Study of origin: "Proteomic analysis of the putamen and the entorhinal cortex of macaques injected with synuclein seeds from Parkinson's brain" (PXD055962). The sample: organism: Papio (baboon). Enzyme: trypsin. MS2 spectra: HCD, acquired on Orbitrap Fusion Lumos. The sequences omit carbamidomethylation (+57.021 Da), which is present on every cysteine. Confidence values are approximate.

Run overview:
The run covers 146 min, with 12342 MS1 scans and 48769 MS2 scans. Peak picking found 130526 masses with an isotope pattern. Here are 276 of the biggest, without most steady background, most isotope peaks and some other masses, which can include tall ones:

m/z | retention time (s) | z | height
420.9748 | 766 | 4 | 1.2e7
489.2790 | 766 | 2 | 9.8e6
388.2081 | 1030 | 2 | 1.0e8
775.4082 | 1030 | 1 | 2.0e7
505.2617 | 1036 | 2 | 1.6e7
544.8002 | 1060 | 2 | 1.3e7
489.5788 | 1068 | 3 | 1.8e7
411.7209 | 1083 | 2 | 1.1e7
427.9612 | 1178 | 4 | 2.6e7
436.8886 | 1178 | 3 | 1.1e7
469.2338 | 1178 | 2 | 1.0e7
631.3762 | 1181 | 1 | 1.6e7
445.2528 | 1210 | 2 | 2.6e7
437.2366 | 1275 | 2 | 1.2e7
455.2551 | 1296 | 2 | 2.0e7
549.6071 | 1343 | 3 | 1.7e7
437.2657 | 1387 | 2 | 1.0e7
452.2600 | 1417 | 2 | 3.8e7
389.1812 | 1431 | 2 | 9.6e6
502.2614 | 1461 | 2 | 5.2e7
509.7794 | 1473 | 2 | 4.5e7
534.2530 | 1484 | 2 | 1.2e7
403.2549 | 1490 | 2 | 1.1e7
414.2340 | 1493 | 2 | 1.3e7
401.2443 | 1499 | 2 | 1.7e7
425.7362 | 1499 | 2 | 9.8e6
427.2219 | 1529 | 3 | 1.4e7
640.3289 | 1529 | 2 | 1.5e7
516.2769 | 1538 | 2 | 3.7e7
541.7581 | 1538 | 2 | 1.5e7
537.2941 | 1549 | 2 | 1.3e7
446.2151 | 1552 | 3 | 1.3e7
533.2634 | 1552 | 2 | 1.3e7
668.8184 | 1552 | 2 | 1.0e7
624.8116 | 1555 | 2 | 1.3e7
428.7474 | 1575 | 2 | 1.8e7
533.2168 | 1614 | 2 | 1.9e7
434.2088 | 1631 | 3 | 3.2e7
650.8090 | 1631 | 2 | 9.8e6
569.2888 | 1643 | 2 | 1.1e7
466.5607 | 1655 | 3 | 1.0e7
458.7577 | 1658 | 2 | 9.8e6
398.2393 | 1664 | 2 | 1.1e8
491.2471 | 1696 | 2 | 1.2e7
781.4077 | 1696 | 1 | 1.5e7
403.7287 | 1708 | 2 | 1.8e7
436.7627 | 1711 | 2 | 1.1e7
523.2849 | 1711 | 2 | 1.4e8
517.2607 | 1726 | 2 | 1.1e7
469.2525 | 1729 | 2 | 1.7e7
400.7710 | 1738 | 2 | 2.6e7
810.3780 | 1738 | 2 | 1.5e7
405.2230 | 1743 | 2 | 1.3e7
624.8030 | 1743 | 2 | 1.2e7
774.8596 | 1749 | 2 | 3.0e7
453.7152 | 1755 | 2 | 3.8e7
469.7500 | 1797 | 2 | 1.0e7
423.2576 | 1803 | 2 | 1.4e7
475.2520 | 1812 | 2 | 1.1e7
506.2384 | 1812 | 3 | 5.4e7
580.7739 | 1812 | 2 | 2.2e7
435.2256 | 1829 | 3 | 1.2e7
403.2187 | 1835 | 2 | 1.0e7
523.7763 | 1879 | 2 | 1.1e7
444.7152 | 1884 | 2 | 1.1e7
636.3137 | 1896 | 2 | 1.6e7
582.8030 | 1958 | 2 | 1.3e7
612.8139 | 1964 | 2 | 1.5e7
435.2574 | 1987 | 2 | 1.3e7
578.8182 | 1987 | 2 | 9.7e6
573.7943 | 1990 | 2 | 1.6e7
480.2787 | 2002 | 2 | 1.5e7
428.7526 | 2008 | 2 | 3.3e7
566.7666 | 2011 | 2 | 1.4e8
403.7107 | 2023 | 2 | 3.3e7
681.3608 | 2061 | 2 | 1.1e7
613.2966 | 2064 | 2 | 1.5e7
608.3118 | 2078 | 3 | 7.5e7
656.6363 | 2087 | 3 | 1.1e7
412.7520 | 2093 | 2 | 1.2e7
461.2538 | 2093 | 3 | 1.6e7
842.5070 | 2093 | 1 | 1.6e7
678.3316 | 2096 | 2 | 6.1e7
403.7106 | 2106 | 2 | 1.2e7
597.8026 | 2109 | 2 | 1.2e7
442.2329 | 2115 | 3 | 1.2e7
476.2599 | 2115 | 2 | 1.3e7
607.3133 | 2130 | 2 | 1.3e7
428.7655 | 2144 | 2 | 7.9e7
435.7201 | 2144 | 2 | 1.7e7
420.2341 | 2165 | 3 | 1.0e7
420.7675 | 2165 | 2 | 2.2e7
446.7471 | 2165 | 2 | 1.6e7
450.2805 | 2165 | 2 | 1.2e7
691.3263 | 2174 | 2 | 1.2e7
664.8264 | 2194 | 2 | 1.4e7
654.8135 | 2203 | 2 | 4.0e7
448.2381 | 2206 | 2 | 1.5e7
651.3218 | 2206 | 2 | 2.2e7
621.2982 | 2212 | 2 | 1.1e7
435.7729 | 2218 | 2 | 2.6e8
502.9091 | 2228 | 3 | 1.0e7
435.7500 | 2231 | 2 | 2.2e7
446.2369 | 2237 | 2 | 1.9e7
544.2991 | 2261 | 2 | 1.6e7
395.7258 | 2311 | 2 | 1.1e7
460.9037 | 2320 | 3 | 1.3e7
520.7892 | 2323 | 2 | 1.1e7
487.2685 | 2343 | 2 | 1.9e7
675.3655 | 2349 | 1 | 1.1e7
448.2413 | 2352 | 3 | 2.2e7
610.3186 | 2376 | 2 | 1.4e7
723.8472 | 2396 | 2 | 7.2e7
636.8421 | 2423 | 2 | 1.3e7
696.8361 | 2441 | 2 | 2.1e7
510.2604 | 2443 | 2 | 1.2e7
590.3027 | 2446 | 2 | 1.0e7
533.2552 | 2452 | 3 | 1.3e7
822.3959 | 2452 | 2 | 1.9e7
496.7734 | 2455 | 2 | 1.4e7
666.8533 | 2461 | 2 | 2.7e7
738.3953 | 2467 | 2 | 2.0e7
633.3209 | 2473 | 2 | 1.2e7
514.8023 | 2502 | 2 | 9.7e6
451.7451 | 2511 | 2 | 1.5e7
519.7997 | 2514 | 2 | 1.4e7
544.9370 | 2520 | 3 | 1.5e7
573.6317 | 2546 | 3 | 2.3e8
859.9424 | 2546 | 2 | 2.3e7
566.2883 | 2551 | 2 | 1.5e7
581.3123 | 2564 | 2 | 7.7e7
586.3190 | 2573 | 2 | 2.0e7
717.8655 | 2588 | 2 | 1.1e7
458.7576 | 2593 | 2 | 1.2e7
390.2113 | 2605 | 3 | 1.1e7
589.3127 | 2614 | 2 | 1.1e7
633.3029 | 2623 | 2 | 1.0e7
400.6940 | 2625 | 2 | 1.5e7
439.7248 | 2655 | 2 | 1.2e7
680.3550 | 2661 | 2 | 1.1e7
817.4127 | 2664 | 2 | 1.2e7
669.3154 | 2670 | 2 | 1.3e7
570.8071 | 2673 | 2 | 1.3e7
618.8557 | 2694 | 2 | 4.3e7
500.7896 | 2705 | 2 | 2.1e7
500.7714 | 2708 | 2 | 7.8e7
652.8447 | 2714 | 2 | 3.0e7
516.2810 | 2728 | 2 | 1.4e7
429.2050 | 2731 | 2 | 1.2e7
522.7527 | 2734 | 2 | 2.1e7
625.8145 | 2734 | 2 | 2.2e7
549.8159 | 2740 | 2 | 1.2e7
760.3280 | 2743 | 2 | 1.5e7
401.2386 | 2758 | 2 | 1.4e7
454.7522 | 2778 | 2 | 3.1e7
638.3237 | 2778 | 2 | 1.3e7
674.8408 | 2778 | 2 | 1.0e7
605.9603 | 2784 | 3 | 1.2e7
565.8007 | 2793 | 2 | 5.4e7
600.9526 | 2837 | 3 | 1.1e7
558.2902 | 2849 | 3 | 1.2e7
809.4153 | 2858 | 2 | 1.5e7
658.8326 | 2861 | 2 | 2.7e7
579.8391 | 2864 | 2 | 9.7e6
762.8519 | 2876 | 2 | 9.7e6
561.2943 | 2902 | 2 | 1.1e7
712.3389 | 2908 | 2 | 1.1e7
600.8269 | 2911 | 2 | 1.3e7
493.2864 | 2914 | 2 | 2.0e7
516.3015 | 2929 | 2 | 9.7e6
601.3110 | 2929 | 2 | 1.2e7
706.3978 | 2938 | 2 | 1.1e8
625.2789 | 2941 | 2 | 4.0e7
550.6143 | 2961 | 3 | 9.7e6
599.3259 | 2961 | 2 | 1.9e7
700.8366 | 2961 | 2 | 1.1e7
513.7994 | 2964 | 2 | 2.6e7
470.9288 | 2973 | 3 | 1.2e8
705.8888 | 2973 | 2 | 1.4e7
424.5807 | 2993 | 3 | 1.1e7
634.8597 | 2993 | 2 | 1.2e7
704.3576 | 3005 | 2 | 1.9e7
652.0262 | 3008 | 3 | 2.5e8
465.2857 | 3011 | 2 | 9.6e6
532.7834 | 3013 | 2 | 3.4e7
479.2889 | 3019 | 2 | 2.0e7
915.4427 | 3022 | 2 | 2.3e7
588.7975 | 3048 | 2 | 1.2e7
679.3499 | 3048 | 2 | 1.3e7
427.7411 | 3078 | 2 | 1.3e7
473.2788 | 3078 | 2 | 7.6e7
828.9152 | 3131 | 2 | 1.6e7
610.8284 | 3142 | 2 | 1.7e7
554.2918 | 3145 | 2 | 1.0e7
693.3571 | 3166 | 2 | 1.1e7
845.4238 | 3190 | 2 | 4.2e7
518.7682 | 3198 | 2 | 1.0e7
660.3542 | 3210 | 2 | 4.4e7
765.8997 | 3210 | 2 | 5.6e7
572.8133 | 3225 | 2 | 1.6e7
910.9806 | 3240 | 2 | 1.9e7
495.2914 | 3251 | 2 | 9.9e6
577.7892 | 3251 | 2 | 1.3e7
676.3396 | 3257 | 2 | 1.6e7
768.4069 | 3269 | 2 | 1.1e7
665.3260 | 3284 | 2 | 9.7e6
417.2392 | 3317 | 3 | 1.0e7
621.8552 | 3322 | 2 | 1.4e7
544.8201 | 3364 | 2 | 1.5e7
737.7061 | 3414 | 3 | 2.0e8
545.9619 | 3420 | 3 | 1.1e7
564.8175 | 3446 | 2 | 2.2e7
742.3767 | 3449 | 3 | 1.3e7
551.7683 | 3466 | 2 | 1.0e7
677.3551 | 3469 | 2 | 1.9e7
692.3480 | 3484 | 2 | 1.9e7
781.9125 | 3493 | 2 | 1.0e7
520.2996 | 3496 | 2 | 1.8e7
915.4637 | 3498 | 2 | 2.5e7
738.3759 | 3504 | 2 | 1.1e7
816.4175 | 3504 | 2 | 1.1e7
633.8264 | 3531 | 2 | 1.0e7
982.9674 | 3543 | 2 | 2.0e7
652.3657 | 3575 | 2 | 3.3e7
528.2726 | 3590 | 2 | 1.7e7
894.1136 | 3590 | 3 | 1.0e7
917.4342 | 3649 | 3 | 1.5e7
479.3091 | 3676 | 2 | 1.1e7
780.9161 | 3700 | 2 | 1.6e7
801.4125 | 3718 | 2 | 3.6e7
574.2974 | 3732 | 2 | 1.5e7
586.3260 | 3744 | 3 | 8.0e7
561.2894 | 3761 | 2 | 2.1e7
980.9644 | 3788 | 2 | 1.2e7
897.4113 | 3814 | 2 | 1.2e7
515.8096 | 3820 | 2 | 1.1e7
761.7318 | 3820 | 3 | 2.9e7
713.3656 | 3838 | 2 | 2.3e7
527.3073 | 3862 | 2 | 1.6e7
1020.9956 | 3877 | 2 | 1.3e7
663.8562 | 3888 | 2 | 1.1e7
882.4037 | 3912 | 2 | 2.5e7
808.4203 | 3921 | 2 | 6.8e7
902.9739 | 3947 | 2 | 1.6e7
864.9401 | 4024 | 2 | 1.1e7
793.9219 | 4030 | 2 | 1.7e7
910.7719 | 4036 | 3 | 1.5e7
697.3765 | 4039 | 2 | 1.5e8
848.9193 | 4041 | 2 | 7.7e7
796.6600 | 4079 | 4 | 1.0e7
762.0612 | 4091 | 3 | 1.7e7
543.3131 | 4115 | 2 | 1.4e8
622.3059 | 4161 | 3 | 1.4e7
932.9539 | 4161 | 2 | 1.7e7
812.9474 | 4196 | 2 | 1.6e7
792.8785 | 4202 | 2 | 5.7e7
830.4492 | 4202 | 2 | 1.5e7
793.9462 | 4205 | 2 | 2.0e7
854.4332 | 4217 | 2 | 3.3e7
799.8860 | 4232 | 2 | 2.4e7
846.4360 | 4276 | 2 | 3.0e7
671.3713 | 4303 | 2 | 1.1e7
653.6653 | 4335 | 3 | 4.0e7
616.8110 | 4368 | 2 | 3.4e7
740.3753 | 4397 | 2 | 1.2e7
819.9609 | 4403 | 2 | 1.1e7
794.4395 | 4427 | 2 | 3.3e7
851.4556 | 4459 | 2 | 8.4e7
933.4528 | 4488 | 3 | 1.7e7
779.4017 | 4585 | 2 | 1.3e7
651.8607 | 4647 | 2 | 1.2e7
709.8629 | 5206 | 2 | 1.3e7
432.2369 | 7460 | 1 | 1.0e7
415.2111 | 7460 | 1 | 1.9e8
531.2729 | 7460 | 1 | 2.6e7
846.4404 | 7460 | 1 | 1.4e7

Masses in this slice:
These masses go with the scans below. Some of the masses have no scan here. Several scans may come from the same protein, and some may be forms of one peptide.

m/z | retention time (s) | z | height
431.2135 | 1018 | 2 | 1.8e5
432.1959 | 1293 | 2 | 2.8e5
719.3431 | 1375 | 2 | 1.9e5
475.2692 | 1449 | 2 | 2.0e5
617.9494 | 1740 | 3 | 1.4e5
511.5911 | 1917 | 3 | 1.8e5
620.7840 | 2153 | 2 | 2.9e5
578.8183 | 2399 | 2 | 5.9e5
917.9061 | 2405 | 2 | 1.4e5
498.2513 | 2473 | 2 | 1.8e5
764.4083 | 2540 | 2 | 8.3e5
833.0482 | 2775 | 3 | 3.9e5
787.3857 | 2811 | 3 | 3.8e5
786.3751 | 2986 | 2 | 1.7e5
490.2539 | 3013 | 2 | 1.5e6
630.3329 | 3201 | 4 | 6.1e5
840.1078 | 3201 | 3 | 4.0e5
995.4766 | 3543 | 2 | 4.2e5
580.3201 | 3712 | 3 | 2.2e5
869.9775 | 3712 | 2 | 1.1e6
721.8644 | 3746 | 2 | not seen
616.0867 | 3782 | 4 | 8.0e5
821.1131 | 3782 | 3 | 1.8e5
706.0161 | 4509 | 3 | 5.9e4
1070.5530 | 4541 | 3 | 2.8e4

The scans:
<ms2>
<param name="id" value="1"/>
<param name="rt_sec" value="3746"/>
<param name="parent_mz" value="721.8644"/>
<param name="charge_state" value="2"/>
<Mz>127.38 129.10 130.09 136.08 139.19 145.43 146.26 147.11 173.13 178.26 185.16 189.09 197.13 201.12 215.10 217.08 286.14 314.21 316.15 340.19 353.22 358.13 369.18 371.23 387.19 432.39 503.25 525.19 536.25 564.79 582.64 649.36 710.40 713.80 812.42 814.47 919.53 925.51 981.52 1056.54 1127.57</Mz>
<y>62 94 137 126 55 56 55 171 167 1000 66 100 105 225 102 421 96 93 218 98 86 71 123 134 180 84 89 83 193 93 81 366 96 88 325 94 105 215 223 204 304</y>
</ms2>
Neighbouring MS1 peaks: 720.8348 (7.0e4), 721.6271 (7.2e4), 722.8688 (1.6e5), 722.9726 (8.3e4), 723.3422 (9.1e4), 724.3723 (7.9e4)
Hits:
#1 SEVAMLYPELYK 99%
From: Phospholipid-transporting ATPase (ATP9A, A0A096NNM9, Papio anubis)
Assigned peaks:
129.10,y1-H2O
130.09,y1-NH3
136.08,immonium Y
147.11,y1
189.09,a2
217.08,b2
316.15,b3
340.19,internal PEL
369.18,b4-H2O
387.19,b4
503.25,internal LYPE
649.36,y5
812.42,y6
925.51,y7
1056.54,y8
1127.57,y9

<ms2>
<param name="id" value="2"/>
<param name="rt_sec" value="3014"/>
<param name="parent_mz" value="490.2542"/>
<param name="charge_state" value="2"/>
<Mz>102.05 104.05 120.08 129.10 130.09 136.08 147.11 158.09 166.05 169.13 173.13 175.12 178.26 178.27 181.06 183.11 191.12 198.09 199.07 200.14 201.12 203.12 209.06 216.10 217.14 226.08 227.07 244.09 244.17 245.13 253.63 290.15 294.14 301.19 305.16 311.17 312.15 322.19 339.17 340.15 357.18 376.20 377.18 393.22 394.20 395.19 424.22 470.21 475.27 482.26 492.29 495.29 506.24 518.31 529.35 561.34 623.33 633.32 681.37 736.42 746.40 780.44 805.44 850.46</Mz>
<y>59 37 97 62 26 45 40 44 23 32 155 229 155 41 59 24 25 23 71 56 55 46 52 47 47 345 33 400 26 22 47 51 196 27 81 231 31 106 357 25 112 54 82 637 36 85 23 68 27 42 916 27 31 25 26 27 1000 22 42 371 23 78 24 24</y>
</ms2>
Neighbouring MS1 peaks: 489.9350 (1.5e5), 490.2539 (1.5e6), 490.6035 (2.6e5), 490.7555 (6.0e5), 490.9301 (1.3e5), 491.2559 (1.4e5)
Hits:
#1 ENIMVAFR 99%
From: Aquaporin-4 (CHST9, A0A2I3MT76, Papio anubis)
Assigned peaks:
102.05,a1
104.05,immonium M
120.08,immonium F
158.09,y1-NH3
175.12,y1
216.10,a2
217.14,internal IM-CO
226.08,b2-H2O
227.07,b2-NH3
244.09,b2
245.13,internal IM
305.16,y2-NH3
322.19,y2
339.17,b3-H2O
340.15,b3-NH3
357.18,b3
376.20,y3-NH3
393.22,y3
470.21,b4-H2O
475.27,y4-NH3
492.29,y4
623.33,y5
736.42,y6
850.46,y7

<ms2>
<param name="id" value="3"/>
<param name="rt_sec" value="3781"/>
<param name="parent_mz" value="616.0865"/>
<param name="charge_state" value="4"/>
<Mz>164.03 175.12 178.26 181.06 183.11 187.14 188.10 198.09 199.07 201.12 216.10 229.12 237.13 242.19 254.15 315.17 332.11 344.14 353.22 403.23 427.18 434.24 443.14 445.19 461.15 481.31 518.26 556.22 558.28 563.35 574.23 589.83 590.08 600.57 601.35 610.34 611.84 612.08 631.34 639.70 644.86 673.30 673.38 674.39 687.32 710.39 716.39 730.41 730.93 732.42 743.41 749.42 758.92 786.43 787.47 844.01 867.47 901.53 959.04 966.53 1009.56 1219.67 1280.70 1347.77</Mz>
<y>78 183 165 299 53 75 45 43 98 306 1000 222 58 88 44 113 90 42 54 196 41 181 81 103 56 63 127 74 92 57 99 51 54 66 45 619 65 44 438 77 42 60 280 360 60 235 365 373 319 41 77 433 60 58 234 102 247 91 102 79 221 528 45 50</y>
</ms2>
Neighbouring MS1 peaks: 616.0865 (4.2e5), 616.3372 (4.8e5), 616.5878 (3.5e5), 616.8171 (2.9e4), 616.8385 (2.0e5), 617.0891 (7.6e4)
Hits:
#1 SQVETDDLILKPGVVHVIDIDR 99%
From: Aquaporin-4 (CHST9, A0A2I3MT76, Papio anubis)
Assigned peaks:
175.12,y1
188.10,a2
198.09,b2-H2O
199.07,b2-NH3
201.12,internal VE-CO
216.10,b2
229.12,internal VE
237.13,internal VH
242.19,internal LK
254.15,internal PGV
315.17,b3
332.11,internal TDD
344.14,internal DDL
353.22,internal PGVV
403.23,y3
427.18,b4-NH3
434.24,y7++
445.19,internal VETD
461.15,internal ETDD
518.26,y4
601.35,y16+++
610.34,y11++
631.34,y5
639.70,y17+++
673.38,y18+++
674.39,y12++
716.39,y19+++
730.41,y6
730.93,y13++
749.42,y20+++
787.47,y14++
844.01,y15++
867.47,y7
901.53,y16++
959.04,y17++
966.53,y8
1009.56,y18++
1219.67,y11
1347.77,y12

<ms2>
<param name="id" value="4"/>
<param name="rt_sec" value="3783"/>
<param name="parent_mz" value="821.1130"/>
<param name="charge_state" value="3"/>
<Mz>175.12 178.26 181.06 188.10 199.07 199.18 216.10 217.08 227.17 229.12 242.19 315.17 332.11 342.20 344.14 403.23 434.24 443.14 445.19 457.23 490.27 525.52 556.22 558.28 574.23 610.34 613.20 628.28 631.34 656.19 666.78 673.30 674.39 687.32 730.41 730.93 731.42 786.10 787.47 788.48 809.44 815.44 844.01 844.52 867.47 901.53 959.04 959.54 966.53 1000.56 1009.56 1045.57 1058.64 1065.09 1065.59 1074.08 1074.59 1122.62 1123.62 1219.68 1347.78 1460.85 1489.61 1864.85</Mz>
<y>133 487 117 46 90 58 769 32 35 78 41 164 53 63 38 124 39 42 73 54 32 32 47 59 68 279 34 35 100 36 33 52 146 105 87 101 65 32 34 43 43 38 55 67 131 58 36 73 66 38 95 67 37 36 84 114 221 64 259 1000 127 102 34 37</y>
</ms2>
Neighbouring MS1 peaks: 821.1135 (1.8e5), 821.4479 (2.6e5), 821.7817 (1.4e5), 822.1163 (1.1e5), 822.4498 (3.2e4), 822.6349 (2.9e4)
Same neutral mass as scan 3, at another charge and at about the same time. Shared peaks include scan 3's y12, y12++, y13++, y14++, y15++, y16++, y17++ and y18++.
Hits:
#1 SQVETDDLILKPGVVHVIDIDR 99%
From: Aquaporin-4 (CHST9, A0A2I3MT76, Papio anubis)
Assigned peaks:
175.12,y1
188.10,a2
199.07,b2-NH3
199.18,internal LI-CO
216.10,b2
217.08,internal TD
227.17,internal LI
229.12,internal VE
242.19,internal LK
315.17,b3
332.11,internal TDD
342.20,internal DLI
344.14,internal DDL
403.23,y3
434.24,y7++
445.19,internal VETD
457.23,internal DDLI
610.34,y11++
631.34,y5
674.39,y12++
730.41,y6
730.93,y13++
787.47,y14++
815.44,p-NH3+++
844.01,y15++
844.52,y15++ 13C
867.47,y7
901.53,y16++
959.04,y17++
959.54,y17++ 13C
966.53,y8
1000.56,y18-H2O++
1009.56,y18++
1074.08,y19++
1074.59,y19++ 13C
1122.62,y10
1123.62,y20++
1219.68,y11
1347.78,y12
1460.85,y13

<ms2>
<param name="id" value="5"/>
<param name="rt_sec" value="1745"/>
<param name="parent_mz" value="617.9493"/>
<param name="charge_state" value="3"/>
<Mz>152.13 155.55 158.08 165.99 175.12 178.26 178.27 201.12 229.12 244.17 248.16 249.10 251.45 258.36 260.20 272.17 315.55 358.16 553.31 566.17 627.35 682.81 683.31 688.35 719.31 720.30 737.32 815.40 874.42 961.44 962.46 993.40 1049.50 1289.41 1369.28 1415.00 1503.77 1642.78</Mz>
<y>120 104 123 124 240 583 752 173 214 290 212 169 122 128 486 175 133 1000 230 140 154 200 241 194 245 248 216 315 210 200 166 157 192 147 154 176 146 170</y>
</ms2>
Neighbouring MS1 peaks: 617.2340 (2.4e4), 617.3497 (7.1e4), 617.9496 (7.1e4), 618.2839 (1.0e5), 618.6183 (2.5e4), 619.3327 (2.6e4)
Hits:
#1 QHLENDPGSGEDTDIPK 90%
From: Thioredoxin-like protein 1 (TXNL1, A0A8I5N687, Papio anubis)
Assigned peaks:
244.17,y2
249.10,b2-NH3
688.35,y6
719.31,b6-H2O
720.30,b6-NH3
737.32,b6
874.42,y8
961.44,y9

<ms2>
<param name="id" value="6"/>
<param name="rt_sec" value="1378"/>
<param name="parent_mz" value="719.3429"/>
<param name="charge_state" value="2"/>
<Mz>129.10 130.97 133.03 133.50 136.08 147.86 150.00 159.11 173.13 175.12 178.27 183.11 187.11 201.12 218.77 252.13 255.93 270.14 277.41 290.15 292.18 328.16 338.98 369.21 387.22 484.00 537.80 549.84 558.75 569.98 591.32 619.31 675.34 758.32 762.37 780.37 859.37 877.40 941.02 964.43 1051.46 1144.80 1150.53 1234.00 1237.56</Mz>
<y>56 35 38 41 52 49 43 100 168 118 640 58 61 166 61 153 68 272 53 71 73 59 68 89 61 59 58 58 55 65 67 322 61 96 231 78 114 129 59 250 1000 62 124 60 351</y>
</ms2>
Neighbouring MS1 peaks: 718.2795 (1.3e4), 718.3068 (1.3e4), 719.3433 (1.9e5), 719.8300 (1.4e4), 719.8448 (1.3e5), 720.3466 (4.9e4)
Hits:
#1 VTSVSSDSQTGVDR 99%
From: Receptor-type tyrosine-protein phosphatase zeta (PTPRZ1, A0A096MQ68, Papio anubis)
Assigned peaks:
159.11,internal SV-CO
173.13,a2
175.12,y1
183.11,b2-H2O
187.11,internal SV
201.12,b2
270.14,b3-H2O
290.15,y2
369.21,b4-H2O
387.22,b4
675.34,y6
762.37,y7
877.40,y8
964.43,y9
1051.46,y10
1150.53,y11
1237.56,y12

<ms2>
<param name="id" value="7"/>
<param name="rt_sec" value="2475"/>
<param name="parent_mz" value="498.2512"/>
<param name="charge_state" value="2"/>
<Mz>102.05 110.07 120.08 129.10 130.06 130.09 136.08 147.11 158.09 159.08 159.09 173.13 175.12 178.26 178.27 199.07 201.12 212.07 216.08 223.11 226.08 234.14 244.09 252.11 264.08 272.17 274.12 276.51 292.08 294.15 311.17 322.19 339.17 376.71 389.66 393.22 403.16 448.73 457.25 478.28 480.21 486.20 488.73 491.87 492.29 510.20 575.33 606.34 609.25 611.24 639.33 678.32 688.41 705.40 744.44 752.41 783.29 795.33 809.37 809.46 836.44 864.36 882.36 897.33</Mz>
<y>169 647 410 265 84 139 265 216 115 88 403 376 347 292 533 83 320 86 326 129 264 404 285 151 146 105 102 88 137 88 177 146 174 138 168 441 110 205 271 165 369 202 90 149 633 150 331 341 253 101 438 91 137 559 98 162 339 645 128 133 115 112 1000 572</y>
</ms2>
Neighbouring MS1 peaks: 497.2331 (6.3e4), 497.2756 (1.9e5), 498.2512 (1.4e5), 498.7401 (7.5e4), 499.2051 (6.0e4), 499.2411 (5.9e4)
Against scan 2, the neutral mass is about 15.99 Da heavier. Recurring here: that scan's b2, y1, y2, y3 and y4. Moved by the same mass: that scan's y5 to 639.33, y6 to 752.41.
Hits:
#1 ENIM(ox)VAFR 99%
From: Aquaporin-4 (CHST9, A0A2I3MT76, Papio anubis)
Assigned peaks:
102.05,a1
120.08,immonium F
158.09,y1-NH3
175.12,y1
226.08,b2-H2O
244.09,b2
322.19,y2
339.17,b3-H2O
376.71,y6++
393.22,y3
486.20,b4-H2O
492.29,y4
575.33,y5-CH4SO
639.33,y5
688.41,y6-CH4SO
752.41,y6
Probable second peptide in the scan: ISWEMDSK (2+, m/z 498.23): y1 147.11, b2 201.12, y2 234.14, y4 480.21, y5 609.25, y6 795.33, y7 882.36

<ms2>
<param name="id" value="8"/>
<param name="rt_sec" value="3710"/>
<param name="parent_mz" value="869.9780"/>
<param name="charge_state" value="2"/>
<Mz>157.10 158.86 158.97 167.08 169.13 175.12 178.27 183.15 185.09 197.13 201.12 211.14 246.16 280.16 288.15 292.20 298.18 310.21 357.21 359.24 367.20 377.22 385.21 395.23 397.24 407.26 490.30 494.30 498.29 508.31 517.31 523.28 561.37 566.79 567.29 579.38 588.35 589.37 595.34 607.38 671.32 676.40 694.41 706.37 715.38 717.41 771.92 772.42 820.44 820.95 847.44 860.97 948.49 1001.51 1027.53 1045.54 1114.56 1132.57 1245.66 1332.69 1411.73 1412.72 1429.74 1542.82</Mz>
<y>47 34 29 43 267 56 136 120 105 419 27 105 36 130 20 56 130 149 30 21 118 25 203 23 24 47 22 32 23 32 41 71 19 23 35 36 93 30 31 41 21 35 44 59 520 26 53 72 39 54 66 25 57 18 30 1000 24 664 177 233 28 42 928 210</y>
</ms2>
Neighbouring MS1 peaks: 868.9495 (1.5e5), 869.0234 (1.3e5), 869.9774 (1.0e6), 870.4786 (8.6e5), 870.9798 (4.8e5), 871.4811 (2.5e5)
Hits:
#1 VPLPSLSPTMQAGTIAR 99%
From: Acetyltransferase component of pyruvate dehydrogenase complex (DLAT, A0A096N7S5, Papio anubis)
Assigned peaks:
157.10,internal PS-CO
167.08,internal PS-H2O
169.13,a2
175.12,y1
183.15,internal PL-CO
185.09,internal PS
197.13,b2
201.12,internal SL
211.14,internal PL
246.16,y2
280.16,internal LPS-H2O
288.15,internal SLS
292.20,b3-H2O
298.18,internal LPS
310.21,b3
359.24,y3
385.21,internal PSLS
395.23,internal PLPS
407.26,b4
494.30,b5
508.31,internal PLPSL
517.31,y5
523.28,y10++
566.79,y11++
579.38,a6
588.35,y6
589.37,b6-H2O
595.34,internal PLPSLS
607.38,b6
676.40,b7-H2O
694.41,b7
706.37,y14-H2O++
715.38,y14++
771.92,y15++
772.42,y15++ 13C
820.44,y16++
820.95,y16++ 13C
847.44,y8
860.97,p-H2O++
948.49,y9
1027.53,y10-H2O
1045.54,y10
1114.56,y11-H2O
1132.57,y11
1245.66,y12
1332.69,y13
1411.73,y14-H2O
1412.72,y14-NH3
1429.74,y14
1542.82,y15

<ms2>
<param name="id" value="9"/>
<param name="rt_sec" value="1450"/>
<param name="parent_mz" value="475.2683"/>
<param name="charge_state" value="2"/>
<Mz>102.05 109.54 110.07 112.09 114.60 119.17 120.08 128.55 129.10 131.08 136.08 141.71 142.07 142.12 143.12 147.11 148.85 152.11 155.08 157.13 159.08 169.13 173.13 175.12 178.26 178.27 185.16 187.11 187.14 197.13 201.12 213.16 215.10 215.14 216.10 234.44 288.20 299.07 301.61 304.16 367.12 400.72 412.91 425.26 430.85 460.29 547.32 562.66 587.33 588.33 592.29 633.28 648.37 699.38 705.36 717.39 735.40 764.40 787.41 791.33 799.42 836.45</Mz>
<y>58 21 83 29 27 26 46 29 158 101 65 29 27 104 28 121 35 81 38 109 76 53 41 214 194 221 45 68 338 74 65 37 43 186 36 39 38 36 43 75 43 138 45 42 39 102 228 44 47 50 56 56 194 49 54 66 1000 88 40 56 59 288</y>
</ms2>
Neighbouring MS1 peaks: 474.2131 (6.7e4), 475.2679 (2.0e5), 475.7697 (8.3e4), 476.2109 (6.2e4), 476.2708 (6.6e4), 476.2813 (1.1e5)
Hits:
#1 LTSTSAITR 99%
From: Phosphofurin acidic cluster sorting protein 1 (PACS1, A0A2I3N9U9, Papio anubis)
Assigned peaks:
112.09,immonium R-NH3
131.08,internal SA-CO
159.08,internal SA
175.12,y1
187.14,a2
197.13,b2-H2O
215.14,b2
460.29,y4
547.32,y5
648.37,y6
717.39,y7-H2O
735.40,y7
836.45,y8

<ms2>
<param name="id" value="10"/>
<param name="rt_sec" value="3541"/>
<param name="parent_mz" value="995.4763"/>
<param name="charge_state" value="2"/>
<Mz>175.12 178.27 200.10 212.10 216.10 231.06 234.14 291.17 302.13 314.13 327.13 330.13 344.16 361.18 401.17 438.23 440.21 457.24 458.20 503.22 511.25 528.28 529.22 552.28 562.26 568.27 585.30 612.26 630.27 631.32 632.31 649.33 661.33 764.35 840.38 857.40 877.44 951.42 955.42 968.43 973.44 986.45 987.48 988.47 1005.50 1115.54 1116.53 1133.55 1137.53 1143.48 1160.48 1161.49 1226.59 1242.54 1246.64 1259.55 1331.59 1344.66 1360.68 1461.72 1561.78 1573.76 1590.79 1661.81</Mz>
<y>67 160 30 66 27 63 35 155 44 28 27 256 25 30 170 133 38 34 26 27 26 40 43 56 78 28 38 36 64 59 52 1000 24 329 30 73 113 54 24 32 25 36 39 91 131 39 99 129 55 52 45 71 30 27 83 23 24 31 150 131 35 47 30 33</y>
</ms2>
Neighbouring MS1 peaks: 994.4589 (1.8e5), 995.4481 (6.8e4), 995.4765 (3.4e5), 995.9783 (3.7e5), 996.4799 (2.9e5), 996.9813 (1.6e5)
Hits:
#1 DDVAQTNLQQIDPNFGSK 99%
From: Amino acid transporter heavy chain SLC3A2 (SLC3A2, A0A2I3N0V4, Papio anubis)
Assigned peaks:
200.10,internal AQ
212.10,internal PN
216.10,internal TN
231.06,b2
234.14,y2
291.17,y3
302.13,a3
327.13,internal DPN
330.13,b3
344.16,internal QTN
401.17,b4
438.23,y4
440.21,internal IDPN
457.24,internal QTNL
503.22,internal PNFGS
529.22,b5
552.28,y5
612.26,b6-H2O
630.27,b6
631.32,y6-H2O
632.31,y6-NH3
649.33,y6
764.35,y7
840.38,b8-NH3
857.40,b8
877.44,y8
968.43,b9-NH3
987.48,y9-H2O
988.47,y9-NH3
1005.50,y9
1115.54,y10-H2O
1116.53,y10-NH3
1133.55,y10
1226.59,b11
1246.64,y11
1360.68,y12
1461.72,y13

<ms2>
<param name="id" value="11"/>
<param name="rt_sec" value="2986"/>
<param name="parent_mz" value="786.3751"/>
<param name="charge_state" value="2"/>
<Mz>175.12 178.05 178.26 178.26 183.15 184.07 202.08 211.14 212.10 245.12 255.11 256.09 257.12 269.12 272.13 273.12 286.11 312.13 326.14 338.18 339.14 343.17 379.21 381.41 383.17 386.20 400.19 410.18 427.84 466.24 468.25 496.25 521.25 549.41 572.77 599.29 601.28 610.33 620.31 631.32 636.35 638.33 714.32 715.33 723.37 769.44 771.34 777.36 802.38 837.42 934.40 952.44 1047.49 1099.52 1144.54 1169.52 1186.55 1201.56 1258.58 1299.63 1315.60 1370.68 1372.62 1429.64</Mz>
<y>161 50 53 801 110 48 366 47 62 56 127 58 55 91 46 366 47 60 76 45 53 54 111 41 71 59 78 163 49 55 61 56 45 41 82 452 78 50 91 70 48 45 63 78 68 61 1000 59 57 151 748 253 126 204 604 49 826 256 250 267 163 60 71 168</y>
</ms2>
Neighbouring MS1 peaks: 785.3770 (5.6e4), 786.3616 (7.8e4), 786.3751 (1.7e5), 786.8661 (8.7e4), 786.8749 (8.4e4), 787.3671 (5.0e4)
Hits:
#1 NSAISFDNSGIQYR 99%
From: Gamma-aminobutyric acid type A receptor subunit beta3 (GABRB3, A0A2I3MM58, Papio anubis)
Assigned peaks:
175.12,y1
184.07,b2-H2O
202.08,b2
245.12,a3
255.11,b3-H2O
256.09,b3-NH3
273.12,b3
338.18,y2
386.20,b4
466.24,y3
636.35,y5
723.37,y6
837.42,y7
952.44,y8
1099.52,y9
1169.52,y10-NH3
1186.55,y10
1299.63,y11
1370.68,y12

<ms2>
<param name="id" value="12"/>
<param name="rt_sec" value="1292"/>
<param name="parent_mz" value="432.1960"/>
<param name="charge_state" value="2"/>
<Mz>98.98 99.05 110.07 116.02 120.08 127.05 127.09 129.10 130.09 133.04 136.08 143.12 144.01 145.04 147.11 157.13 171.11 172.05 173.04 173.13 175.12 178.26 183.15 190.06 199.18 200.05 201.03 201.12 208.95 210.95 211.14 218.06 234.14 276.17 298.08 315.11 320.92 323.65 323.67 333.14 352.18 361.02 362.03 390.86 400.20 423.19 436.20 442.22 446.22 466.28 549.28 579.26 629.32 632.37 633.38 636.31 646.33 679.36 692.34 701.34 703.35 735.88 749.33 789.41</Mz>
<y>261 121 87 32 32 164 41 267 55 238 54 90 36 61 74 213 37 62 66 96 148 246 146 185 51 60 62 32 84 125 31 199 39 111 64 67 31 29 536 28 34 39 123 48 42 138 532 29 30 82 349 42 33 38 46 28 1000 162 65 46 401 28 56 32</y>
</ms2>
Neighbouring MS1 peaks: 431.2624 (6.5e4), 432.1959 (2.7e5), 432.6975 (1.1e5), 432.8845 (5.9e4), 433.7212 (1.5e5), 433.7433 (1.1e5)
Hits:
#1 CGPLCTR 99%
From: Aquaporin-4 (CHST9, A0A2I3MT76, Papio anubis)
Assigned peaks:
133.04,a1
175.12,y1
183.15,internal PL-CO
190.06,a2
200.05,b2-H2O
211.14,internal PL
218.06,b2
276.17,y2
315.11,b3
323.67,y5++
352.18,y6++
423.19,p-H2O++
436.20,y3
549.28,y4
646.33,y5
703.35,y6

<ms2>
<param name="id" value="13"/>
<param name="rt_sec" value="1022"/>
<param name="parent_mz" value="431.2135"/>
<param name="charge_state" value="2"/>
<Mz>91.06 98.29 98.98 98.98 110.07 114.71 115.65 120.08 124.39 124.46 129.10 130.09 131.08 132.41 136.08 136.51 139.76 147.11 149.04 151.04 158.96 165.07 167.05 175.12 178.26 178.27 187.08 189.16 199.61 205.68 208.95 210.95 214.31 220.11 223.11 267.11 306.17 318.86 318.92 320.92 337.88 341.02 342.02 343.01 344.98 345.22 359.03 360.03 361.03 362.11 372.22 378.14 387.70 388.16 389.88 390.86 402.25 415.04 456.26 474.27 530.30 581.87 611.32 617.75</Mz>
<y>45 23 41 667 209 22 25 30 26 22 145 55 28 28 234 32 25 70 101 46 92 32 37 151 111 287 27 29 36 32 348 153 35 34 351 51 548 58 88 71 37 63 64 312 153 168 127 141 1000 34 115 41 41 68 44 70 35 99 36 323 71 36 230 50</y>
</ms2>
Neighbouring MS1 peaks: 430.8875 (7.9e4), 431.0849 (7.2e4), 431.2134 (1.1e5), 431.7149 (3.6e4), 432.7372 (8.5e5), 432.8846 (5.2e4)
Hits:
#1 SYHEIGR 95%
From: Anion exchange protein (SLC4A4, A0A2I3LR54, Papio anubis)
Assigned peaks:
110.07,immonium H
136.08,immonium Y
175.12,y1
223.11,a2
306.17,y5++
345.22,y3
387.70,y6++
388.16,b3
456.26,y4-H2O
474.27,y4
611.32,y5

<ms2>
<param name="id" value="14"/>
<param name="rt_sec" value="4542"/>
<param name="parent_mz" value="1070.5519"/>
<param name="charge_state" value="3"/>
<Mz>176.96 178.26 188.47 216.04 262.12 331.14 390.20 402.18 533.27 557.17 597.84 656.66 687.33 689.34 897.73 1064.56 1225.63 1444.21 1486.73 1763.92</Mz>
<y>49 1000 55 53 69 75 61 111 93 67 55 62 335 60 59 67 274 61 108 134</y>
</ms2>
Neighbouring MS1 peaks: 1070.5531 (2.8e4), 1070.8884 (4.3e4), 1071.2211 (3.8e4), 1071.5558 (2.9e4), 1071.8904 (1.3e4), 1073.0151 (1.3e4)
Hits: unassigned

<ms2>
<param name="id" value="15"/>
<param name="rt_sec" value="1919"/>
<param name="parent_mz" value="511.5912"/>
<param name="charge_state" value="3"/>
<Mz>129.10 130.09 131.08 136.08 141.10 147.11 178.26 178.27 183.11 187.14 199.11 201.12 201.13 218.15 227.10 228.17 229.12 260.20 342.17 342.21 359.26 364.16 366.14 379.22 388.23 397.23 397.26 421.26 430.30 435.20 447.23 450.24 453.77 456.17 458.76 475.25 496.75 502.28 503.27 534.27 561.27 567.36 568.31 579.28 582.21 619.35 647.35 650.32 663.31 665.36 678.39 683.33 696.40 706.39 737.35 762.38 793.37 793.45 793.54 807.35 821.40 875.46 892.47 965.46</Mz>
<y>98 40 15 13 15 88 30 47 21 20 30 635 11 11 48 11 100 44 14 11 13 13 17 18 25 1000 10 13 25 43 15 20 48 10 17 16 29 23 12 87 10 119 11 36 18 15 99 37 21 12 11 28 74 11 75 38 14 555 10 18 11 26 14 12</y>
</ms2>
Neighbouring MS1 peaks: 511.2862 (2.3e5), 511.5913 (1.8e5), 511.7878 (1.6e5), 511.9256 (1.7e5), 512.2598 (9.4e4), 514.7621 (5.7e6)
Hits:
#1 VKNPEDLSAETMAK 99%
From: Protein phosphatase methylesterase 1 (PPME1, A0A096MLR9, Papio anubis)
Assigned peaks:
129.10,y1-H2O
130.09,y1-NH3
147.11,y1
201.12,y2-NH3
218.15,y2
228.17,b2
342.17,b6++
342.21,b3
421.26,b4-H2O
450.24,y4
456.17,internal NPED
561.27,y5-H2O
568.31,b5
579.28,y5
650.32,y6
683.33,b6
737.35,y7
965.46,y9
Probable second peptide in the scan: DLPEHAVLK (2+, m/z 511.29): b2 229.12, y2 260.20, y3 359.26, y4 430.30, y5 567.36, b6 663.31, y6 696.40, b7 762.38, y7 793.45, b8 875.46

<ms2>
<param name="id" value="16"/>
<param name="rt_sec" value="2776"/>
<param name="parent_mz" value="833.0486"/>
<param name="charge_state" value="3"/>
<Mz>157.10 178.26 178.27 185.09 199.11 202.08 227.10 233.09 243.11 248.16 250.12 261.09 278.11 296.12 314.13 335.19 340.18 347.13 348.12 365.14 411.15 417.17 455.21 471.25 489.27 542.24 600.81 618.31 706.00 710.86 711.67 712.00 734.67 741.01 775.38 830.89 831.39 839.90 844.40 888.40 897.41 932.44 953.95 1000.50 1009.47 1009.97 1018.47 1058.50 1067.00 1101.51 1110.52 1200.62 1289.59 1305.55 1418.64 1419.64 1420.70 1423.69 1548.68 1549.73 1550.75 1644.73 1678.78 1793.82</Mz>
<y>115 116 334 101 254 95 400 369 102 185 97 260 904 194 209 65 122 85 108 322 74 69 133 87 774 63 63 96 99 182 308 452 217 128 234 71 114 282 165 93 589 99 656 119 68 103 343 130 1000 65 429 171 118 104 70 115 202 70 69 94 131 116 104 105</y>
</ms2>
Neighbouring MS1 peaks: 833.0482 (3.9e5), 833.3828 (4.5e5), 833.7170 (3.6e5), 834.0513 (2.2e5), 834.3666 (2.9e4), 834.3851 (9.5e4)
Hits:
#1 YNSPELDEEGYSIRPEEPGSTK 99%
From: SH3-containing GRB2-like protein 3-interacting protein 1 (SGIP1, A0A096N715, Papio anubis)
Assigned peaks:
157.10,internal SP-CO
185.09,internal SP
199.11,internal PE-CO
202.08,internal NS
227.10,internal PE
248.16,y2
250.12,a2
261.09,b2-NH3
278.11,b2
296.12,internal SPE-H2O
314.13,internal SPE
335.19,y3
340.18,internal PEL
347.13,b3-H2O
348.12,b3-NH3
365.14,b3
455.21,internal PELD
471.25,y5-H2O
489.27,y5
600.81,y11++
618.31,y6
710.86,y13++
711.67,y19+++
712.00,y19+++ 13C
775.38,y14++
830.89,y15-H2O++
831.39,y15-H2O++ 13C
839.90,y15++
844.40,y8
888.40,y16-H2O++
897.41,y16++
953.95,y17++
1000.50,y9
1009.47,y18-H2O++
1009.97,y18-NH3++
1018.47,y18++
1058.50,y19-NH3++
1067.00,y19++
1101.51,y20-H2O++
1110.52,y20++
1200.62,y11
1420.70,y13
1549.73,y14
1550.75,y14 13C
1678.78,y15
1793.82,y16

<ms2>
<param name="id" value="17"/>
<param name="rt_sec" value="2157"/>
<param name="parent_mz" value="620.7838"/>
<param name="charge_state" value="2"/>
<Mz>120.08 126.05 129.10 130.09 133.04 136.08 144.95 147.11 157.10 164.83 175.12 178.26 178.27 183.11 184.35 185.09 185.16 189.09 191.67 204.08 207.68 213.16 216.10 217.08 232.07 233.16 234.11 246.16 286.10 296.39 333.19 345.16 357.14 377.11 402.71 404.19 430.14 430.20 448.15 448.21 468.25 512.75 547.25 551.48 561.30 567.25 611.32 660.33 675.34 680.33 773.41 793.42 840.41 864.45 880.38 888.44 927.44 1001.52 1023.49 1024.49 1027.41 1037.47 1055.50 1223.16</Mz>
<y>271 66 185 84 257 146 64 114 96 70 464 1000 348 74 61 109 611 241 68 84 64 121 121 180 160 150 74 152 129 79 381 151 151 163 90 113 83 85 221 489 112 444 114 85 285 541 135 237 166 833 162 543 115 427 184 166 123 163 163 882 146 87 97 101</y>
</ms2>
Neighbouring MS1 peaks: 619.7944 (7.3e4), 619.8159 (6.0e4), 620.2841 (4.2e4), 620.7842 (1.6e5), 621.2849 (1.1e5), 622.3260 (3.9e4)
Hits:
#1 SECAILYNDR 99%
From: Phosphodiesterase (PDE1B, A0A096NAN6, Papio anubis)
Assigned peaks:
133.04,immonium C(cam)
136.08,immonium Y
175.12,y1
189.09,a2
217.08,b2
345.16,internal CAI
377.11,b3
404.19,y3
430.14,b4-H2O
448.15,b4
512.75,y8++
567.25,y4
680.33,y5
793.42,y6
864.45,y7
1024.49,y8

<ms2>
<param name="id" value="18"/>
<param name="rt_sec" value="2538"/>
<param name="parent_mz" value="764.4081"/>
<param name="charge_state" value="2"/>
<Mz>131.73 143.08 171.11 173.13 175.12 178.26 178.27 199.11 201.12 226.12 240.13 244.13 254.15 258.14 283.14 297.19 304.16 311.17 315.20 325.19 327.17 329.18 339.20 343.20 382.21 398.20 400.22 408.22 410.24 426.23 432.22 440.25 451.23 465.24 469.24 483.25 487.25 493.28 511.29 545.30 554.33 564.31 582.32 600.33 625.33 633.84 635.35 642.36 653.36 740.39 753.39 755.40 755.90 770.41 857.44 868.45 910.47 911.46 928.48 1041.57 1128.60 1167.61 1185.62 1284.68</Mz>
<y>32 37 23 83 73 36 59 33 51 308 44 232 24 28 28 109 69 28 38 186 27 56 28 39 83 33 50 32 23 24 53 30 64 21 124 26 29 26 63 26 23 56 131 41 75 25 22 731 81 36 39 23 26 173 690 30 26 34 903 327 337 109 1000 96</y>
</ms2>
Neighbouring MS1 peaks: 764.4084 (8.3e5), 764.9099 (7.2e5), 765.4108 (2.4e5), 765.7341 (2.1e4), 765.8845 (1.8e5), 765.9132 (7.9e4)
Hits:
#1 AATVGSLASQPLQER 99%
From: Apolipoprotein E (APOE, P05770, Papio anubis)
Assigned peaks:
143.08,b2
173.13,internal TV-CO
175.12,y1
201.12,internal TV
226.12,b3-H2O
240.13,internal TVG-H2O
244.13,b3
258.14,internal TVG
304.16,y2
315.20,a4
325.19,b4-H2O
329.18,internal ATVG
339.20,internal QPL
343.20,b4
382.21,b5-H2O
400.22,b5
426.23,internal SQPL
432.22,y3
469.24,b6-H2O
487.25,b6
545.30,y4
582.32,b7-H2O
600.33,b7
625.33,y5-NH3
633.84,y12-H2O++
642.36,y5
653.36,b8-H2O
740.39,b9-H2O
753.39,y6-NH3
755.40,p-H2O++
755.90,p-NH3++
770.41,y6
857.44,y7
868.45,b10-H2O
910.47,y8-H2O
911.46,y8-NH3
928.48,y8
1041.57,y9
1128.60,y10
1167.61,y11-H2O
1185.62,y11
1284.68,y12

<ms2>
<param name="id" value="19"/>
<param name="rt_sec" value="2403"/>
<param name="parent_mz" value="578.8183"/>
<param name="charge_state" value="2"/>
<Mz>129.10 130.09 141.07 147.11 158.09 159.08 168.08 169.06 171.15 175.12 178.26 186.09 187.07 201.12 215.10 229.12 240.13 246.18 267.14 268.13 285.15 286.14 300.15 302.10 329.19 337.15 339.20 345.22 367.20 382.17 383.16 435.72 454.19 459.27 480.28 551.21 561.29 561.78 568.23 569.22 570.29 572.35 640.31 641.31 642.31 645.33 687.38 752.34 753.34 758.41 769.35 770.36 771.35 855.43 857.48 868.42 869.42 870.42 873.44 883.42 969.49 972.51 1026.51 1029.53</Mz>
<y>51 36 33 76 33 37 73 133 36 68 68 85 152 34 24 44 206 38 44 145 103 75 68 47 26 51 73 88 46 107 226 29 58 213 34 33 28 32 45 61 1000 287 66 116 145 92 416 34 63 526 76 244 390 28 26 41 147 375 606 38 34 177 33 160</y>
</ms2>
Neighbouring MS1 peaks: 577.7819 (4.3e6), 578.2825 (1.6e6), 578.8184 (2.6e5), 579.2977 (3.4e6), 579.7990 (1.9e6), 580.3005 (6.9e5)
Hits:
#1 ADLVLSTQPGR 90%
From: Amino acid transporter heavy chain SLC3A2 (SLC3A2, A0A2I3N0V4, Papio anubis)
Assigned peaks:
158.09,y1-NH3
159.08,a2
169.06,b2-H2O
175.12,y1
187.07,b2
300.15,b3
329.19,y3
645.33,y6
758.41,y7
857.48,y8
Probable second peptide in the scan: QGVDADINGLR (2+, m/z 579.30): b2 186.09, b3 285.15, y3 345.22, y4 459.27, y5 572.35, y6 687.38, y8 873.44, y9 972.51, y10 1029.53

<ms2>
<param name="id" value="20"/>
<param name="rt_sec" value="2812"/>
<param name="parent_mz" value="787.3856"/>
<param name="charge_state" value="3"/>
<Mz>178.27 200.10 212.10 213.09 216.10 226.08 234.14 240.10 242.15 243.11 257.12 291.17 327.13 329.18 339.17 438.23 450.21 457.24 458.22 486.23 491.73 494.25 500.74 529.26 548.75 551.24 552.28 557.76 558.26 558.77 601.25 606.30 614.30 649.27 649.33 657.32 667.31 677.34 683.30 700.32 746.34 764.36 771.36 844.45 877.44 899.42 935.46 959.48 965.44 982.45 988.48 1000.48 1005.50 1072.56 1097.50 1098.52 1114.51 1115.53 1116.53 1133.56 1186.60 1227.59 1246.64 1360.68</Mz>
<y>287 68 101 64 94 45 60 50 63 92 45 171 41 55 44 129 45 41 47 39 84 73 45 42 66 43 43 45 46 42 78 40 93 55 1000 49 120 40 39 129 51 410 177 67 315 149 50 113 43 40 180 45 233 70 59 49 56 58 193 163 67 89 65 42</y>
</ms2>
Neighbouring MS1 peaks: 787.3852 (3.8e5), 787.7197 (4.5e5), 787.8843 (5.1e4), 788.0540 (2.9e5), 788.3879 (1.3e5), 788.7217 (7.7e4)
Compared with scan 10, this peptide measures about 370.20 Da heavier. The peaks in common include scan 10's y5, y6, y7, y8, y9, y10, y11 and y12. Shifted by that mass: that scan's b2 to 601.25 (b5 here), b3 to 700.32 (b6 here), b4 to 771.36 (b7 here), b5 to 899.42 (b8 here), b8 to 1227.59 (b11 here).
Hits:
#1 NQKDDVAQTNLQQIDPNFGSK 99%
From: Amino acid transporter heavy chain SLC3A2 (SLC3A2, A0A2I3N0V4, Papio anubis)
Assigned peaks:
200.10,internal AQ
212.10,internal PN
213.09,internal DP
216.10,internal TN
226.08,b2-NH3
234.14,y2
242.15,internal LQ
243.11,b2
257.12,internal QQ
291.17,y3
327.13,internal DPN
329.18,internal TNL
438.23,y4
450.21,b8++
457.24,internal QTNL
458.22,internal KDDV
486.23,b4
491.73,b9-H2O++
494.25,y9-H2O++
500.74,b9++
548.75,b10-H2O++
552.28,y5
557.76,b10++
558.26,b10++ 13C
558.77,y10-NH3++
601.25,b5
614.30,b11++
649.33,y6
683.30,b6-NH3
700.32,b6
746.34,y7-H2O
764.36,y7
771.36,b7
877.44,y8
899.42,b8
982.45,b9-H2O
988.48,y9-NH3
1005.50,y9
1098.52,b20-H2O++
1114.51,b10
1116.53,y10-NH3
1133.56,y10
1227.59,b11
1246.64,y11
1360.68,y12

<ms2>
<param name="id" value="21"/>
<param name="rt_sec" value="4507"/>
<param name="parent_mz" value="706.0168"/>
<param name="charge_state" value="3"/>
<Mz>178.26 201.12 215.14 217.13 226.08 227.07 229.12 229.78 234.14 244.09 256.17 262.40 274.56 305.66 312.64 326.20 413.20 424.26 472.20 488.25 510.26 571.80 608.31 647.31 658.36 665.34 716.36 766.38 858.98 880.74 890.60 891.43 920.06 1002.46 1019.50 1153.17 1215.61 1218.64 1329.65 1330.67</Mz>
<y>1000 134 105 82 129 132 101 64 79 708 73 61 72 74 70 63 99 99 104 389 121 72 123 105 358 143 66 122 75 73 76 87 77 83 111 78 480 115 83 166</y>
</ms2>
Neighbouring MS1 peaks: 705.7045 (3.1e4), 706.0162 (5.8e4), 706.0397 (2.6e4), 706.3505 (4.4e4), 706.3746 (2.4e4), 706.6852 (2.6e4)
Hits:
#1 DQIDITTNPVQMLHEFSK 99%
From: ADAM metallopeptidase domain 23 (ADAM23, A0A2I3N9Z0, Papio anubis)
Assigned peaks:
201.12,internal ID-CO
215.14,internal IT
226.08,b2-H2O
227.07,b2-NH3
229.12,internal ID
234.14,y2
244.09,b2
472.20,b4
510.26,y4
608.31,y10++
647.31,y5
665.34,y11++
766.38,y13++
891.43,y7
1002.46,y8-NH3
1019.50,y8
1215.61,y10
1329.65,y11

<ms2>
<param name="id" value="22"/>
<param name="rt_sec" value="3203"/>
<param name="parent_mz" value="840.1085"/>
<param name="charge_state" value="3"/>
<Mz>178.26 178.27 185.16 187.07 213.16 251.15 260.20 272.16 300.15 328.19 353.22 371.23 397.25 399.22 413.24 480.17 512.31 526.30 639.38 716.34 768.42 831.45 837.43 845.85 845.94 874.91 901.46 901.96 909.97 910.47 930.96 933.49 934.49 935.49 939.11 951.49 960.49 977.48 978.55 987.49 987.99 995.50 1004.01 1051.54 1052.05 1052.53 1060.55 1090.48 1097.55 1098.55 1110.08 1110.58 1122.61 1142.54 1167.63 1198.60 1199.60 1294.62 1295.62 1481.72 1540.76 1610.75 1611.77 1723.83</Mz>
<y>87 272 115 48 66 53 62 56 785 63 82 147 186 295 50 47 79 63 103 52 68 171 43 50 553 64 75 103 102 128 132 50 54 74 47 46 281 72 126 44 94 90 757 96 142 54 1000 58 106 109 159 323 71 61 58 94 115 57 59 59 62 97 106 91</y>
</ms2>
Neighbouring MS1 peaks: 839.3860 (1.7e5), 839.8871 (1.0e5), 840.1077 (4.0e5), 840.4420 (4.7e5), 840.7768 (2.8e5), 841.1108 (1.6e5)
Hits:
#1 ADLVLSTQPGREEGSPLELEHLK 99%
From: Amino acid transporter heavy chain SLC3A2 (SLC3A2, A0A2I3N0V4, Papio anubis)
Assigned peaks:
185.16,internal LV-CO
187.07,b2
213.16,internal LV
251.15,internal HL
260.20,y2
272.16,a3
300.15,b3
328.19,internal DLV
371.23,a4
397.25,y3
399.22,b4
512.31,b5
526.30,y4
639.38,y5
768.42,y6
837.43,y15-NH3++
845.94,y15++
909.97,y16++
910.47,y16++ 13C
951.49,y17-H2O++
960.49,y17++
978.55,y8
995.50,y18-NH3++
1004.01,y18++
1051.54,y19-H2O++
1052.05,y19-H2O++ 13C
1052.53,b20-H2O++
1060.55,y19++
1110.08,y20++
1110.58,y20++ 13C
1122.61,y10
1540.76,b15

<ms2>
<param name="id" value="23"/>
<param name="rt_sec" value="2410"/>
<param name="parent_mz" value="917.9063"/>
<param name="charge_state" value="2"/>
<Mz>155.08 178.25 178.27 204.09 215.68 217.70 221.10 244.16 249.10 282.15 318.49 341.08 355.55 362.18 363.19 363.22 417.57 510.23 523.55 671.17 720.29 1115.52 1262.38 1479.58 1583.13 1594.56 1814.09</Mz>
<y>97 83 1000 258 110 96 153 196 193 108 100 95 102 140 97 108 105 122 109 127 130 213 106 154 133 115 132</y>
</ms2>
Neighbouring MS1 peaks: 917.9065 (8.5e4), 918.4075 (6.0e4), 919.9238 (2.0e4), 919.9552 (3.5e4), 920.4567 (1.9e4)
Hits:
#1 (pyro)-QHLENDPGSGEDTDIPK 90%
From: Thioredoxin-like protein 1 (TXNL1, A0A8I5N687, Papio anubis)
Assigned peaks:
221.10,a2
244.16,y2
249.10,b2
362.18,b3
720.29,b6
1115.52,y11

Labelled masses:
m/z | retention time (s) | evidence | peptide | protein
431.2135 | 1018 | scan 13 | SYHEIGR | SLC4A4
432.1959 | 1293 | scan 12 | CGPLCTR | CHST9
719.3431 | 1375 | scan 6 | VTSVSSDSQTGVDR | PTPRZ1
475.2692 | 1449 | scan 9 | LTSTSAITR | PACS1
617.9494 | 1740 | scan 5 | QHLENDPGSGEDTDIPK | TXNL1
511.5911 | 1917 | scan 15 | VKNPEDLSAETMAK | PPME1
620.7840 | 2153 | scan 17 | SECAILYNDR | PDE1B
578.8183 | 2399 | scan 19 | ADLVLSTQPGR | SLC3A2
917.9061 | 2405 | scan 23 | (pyro)-QHLENDPGSGEDTDIPK | TXNL1
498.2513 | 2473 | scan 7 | ENIM(ox)VAFR | CHST9
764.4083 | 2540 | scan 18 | AATVGSLASQPLQER | APOE
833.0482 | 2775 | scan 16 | YNSPELDEEGYSIRPEEPGSTK | SGIP1
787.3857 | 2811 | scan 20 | NQKDDVAQTNLQQIDPNFGSK | SLC3A2
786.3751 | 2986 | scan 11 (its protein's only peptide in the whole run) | NSAISFDNSGIQYR | GABRB3 (rests on one peptide)
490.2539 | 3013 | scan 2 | ENIMVAFR | CHST9
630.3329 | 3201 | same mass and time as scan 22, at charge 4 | ADLVLSTQPGREEGSPLELEHLK | SLC3A2
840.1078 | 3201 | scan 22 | ADLVLSTQPGREEGSPLELEHLK | SLC3A2
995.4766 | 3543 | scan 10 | DDVAQTNLQQIDPNFGSK | SLC3A2
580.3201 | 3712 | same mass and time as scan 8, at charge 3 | VPLPSLSPTMQAGTIAR | DLAT
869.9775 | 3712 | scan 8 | VPLPSLSPTMQAGTIAR | DLAT
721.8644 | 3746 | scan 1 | SEVAMLYPELYK | ATP9A
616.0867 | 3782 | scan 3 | SQVETDDLILKPGVVHVIDIDR | CHST9
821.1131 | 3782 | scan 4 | SQVETDDLILKPGVVHVIDIDR | CHST9
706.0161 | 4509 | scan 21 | DQIDITTNPVQMLHEFSK | ADAM23
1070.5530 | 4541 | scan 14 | unknown | -

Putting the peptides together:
- Scans 2, 3, 4, 7 and 12: 3 peptides of Aquaporin-4 (CHST9, A0A2I3MT76, Papio anubis). These scans cover residues 16-30 and 288-309 of its 326 residues.
- Scans 10, 19, 20 and 22: 4 peptides of Amino acid transporter heavy chain SLC3A2 (SLC3A2, A0A2I3N0V4, Papio anubis). These scans cover residues 237-257 and 563-585 of its 600 residues.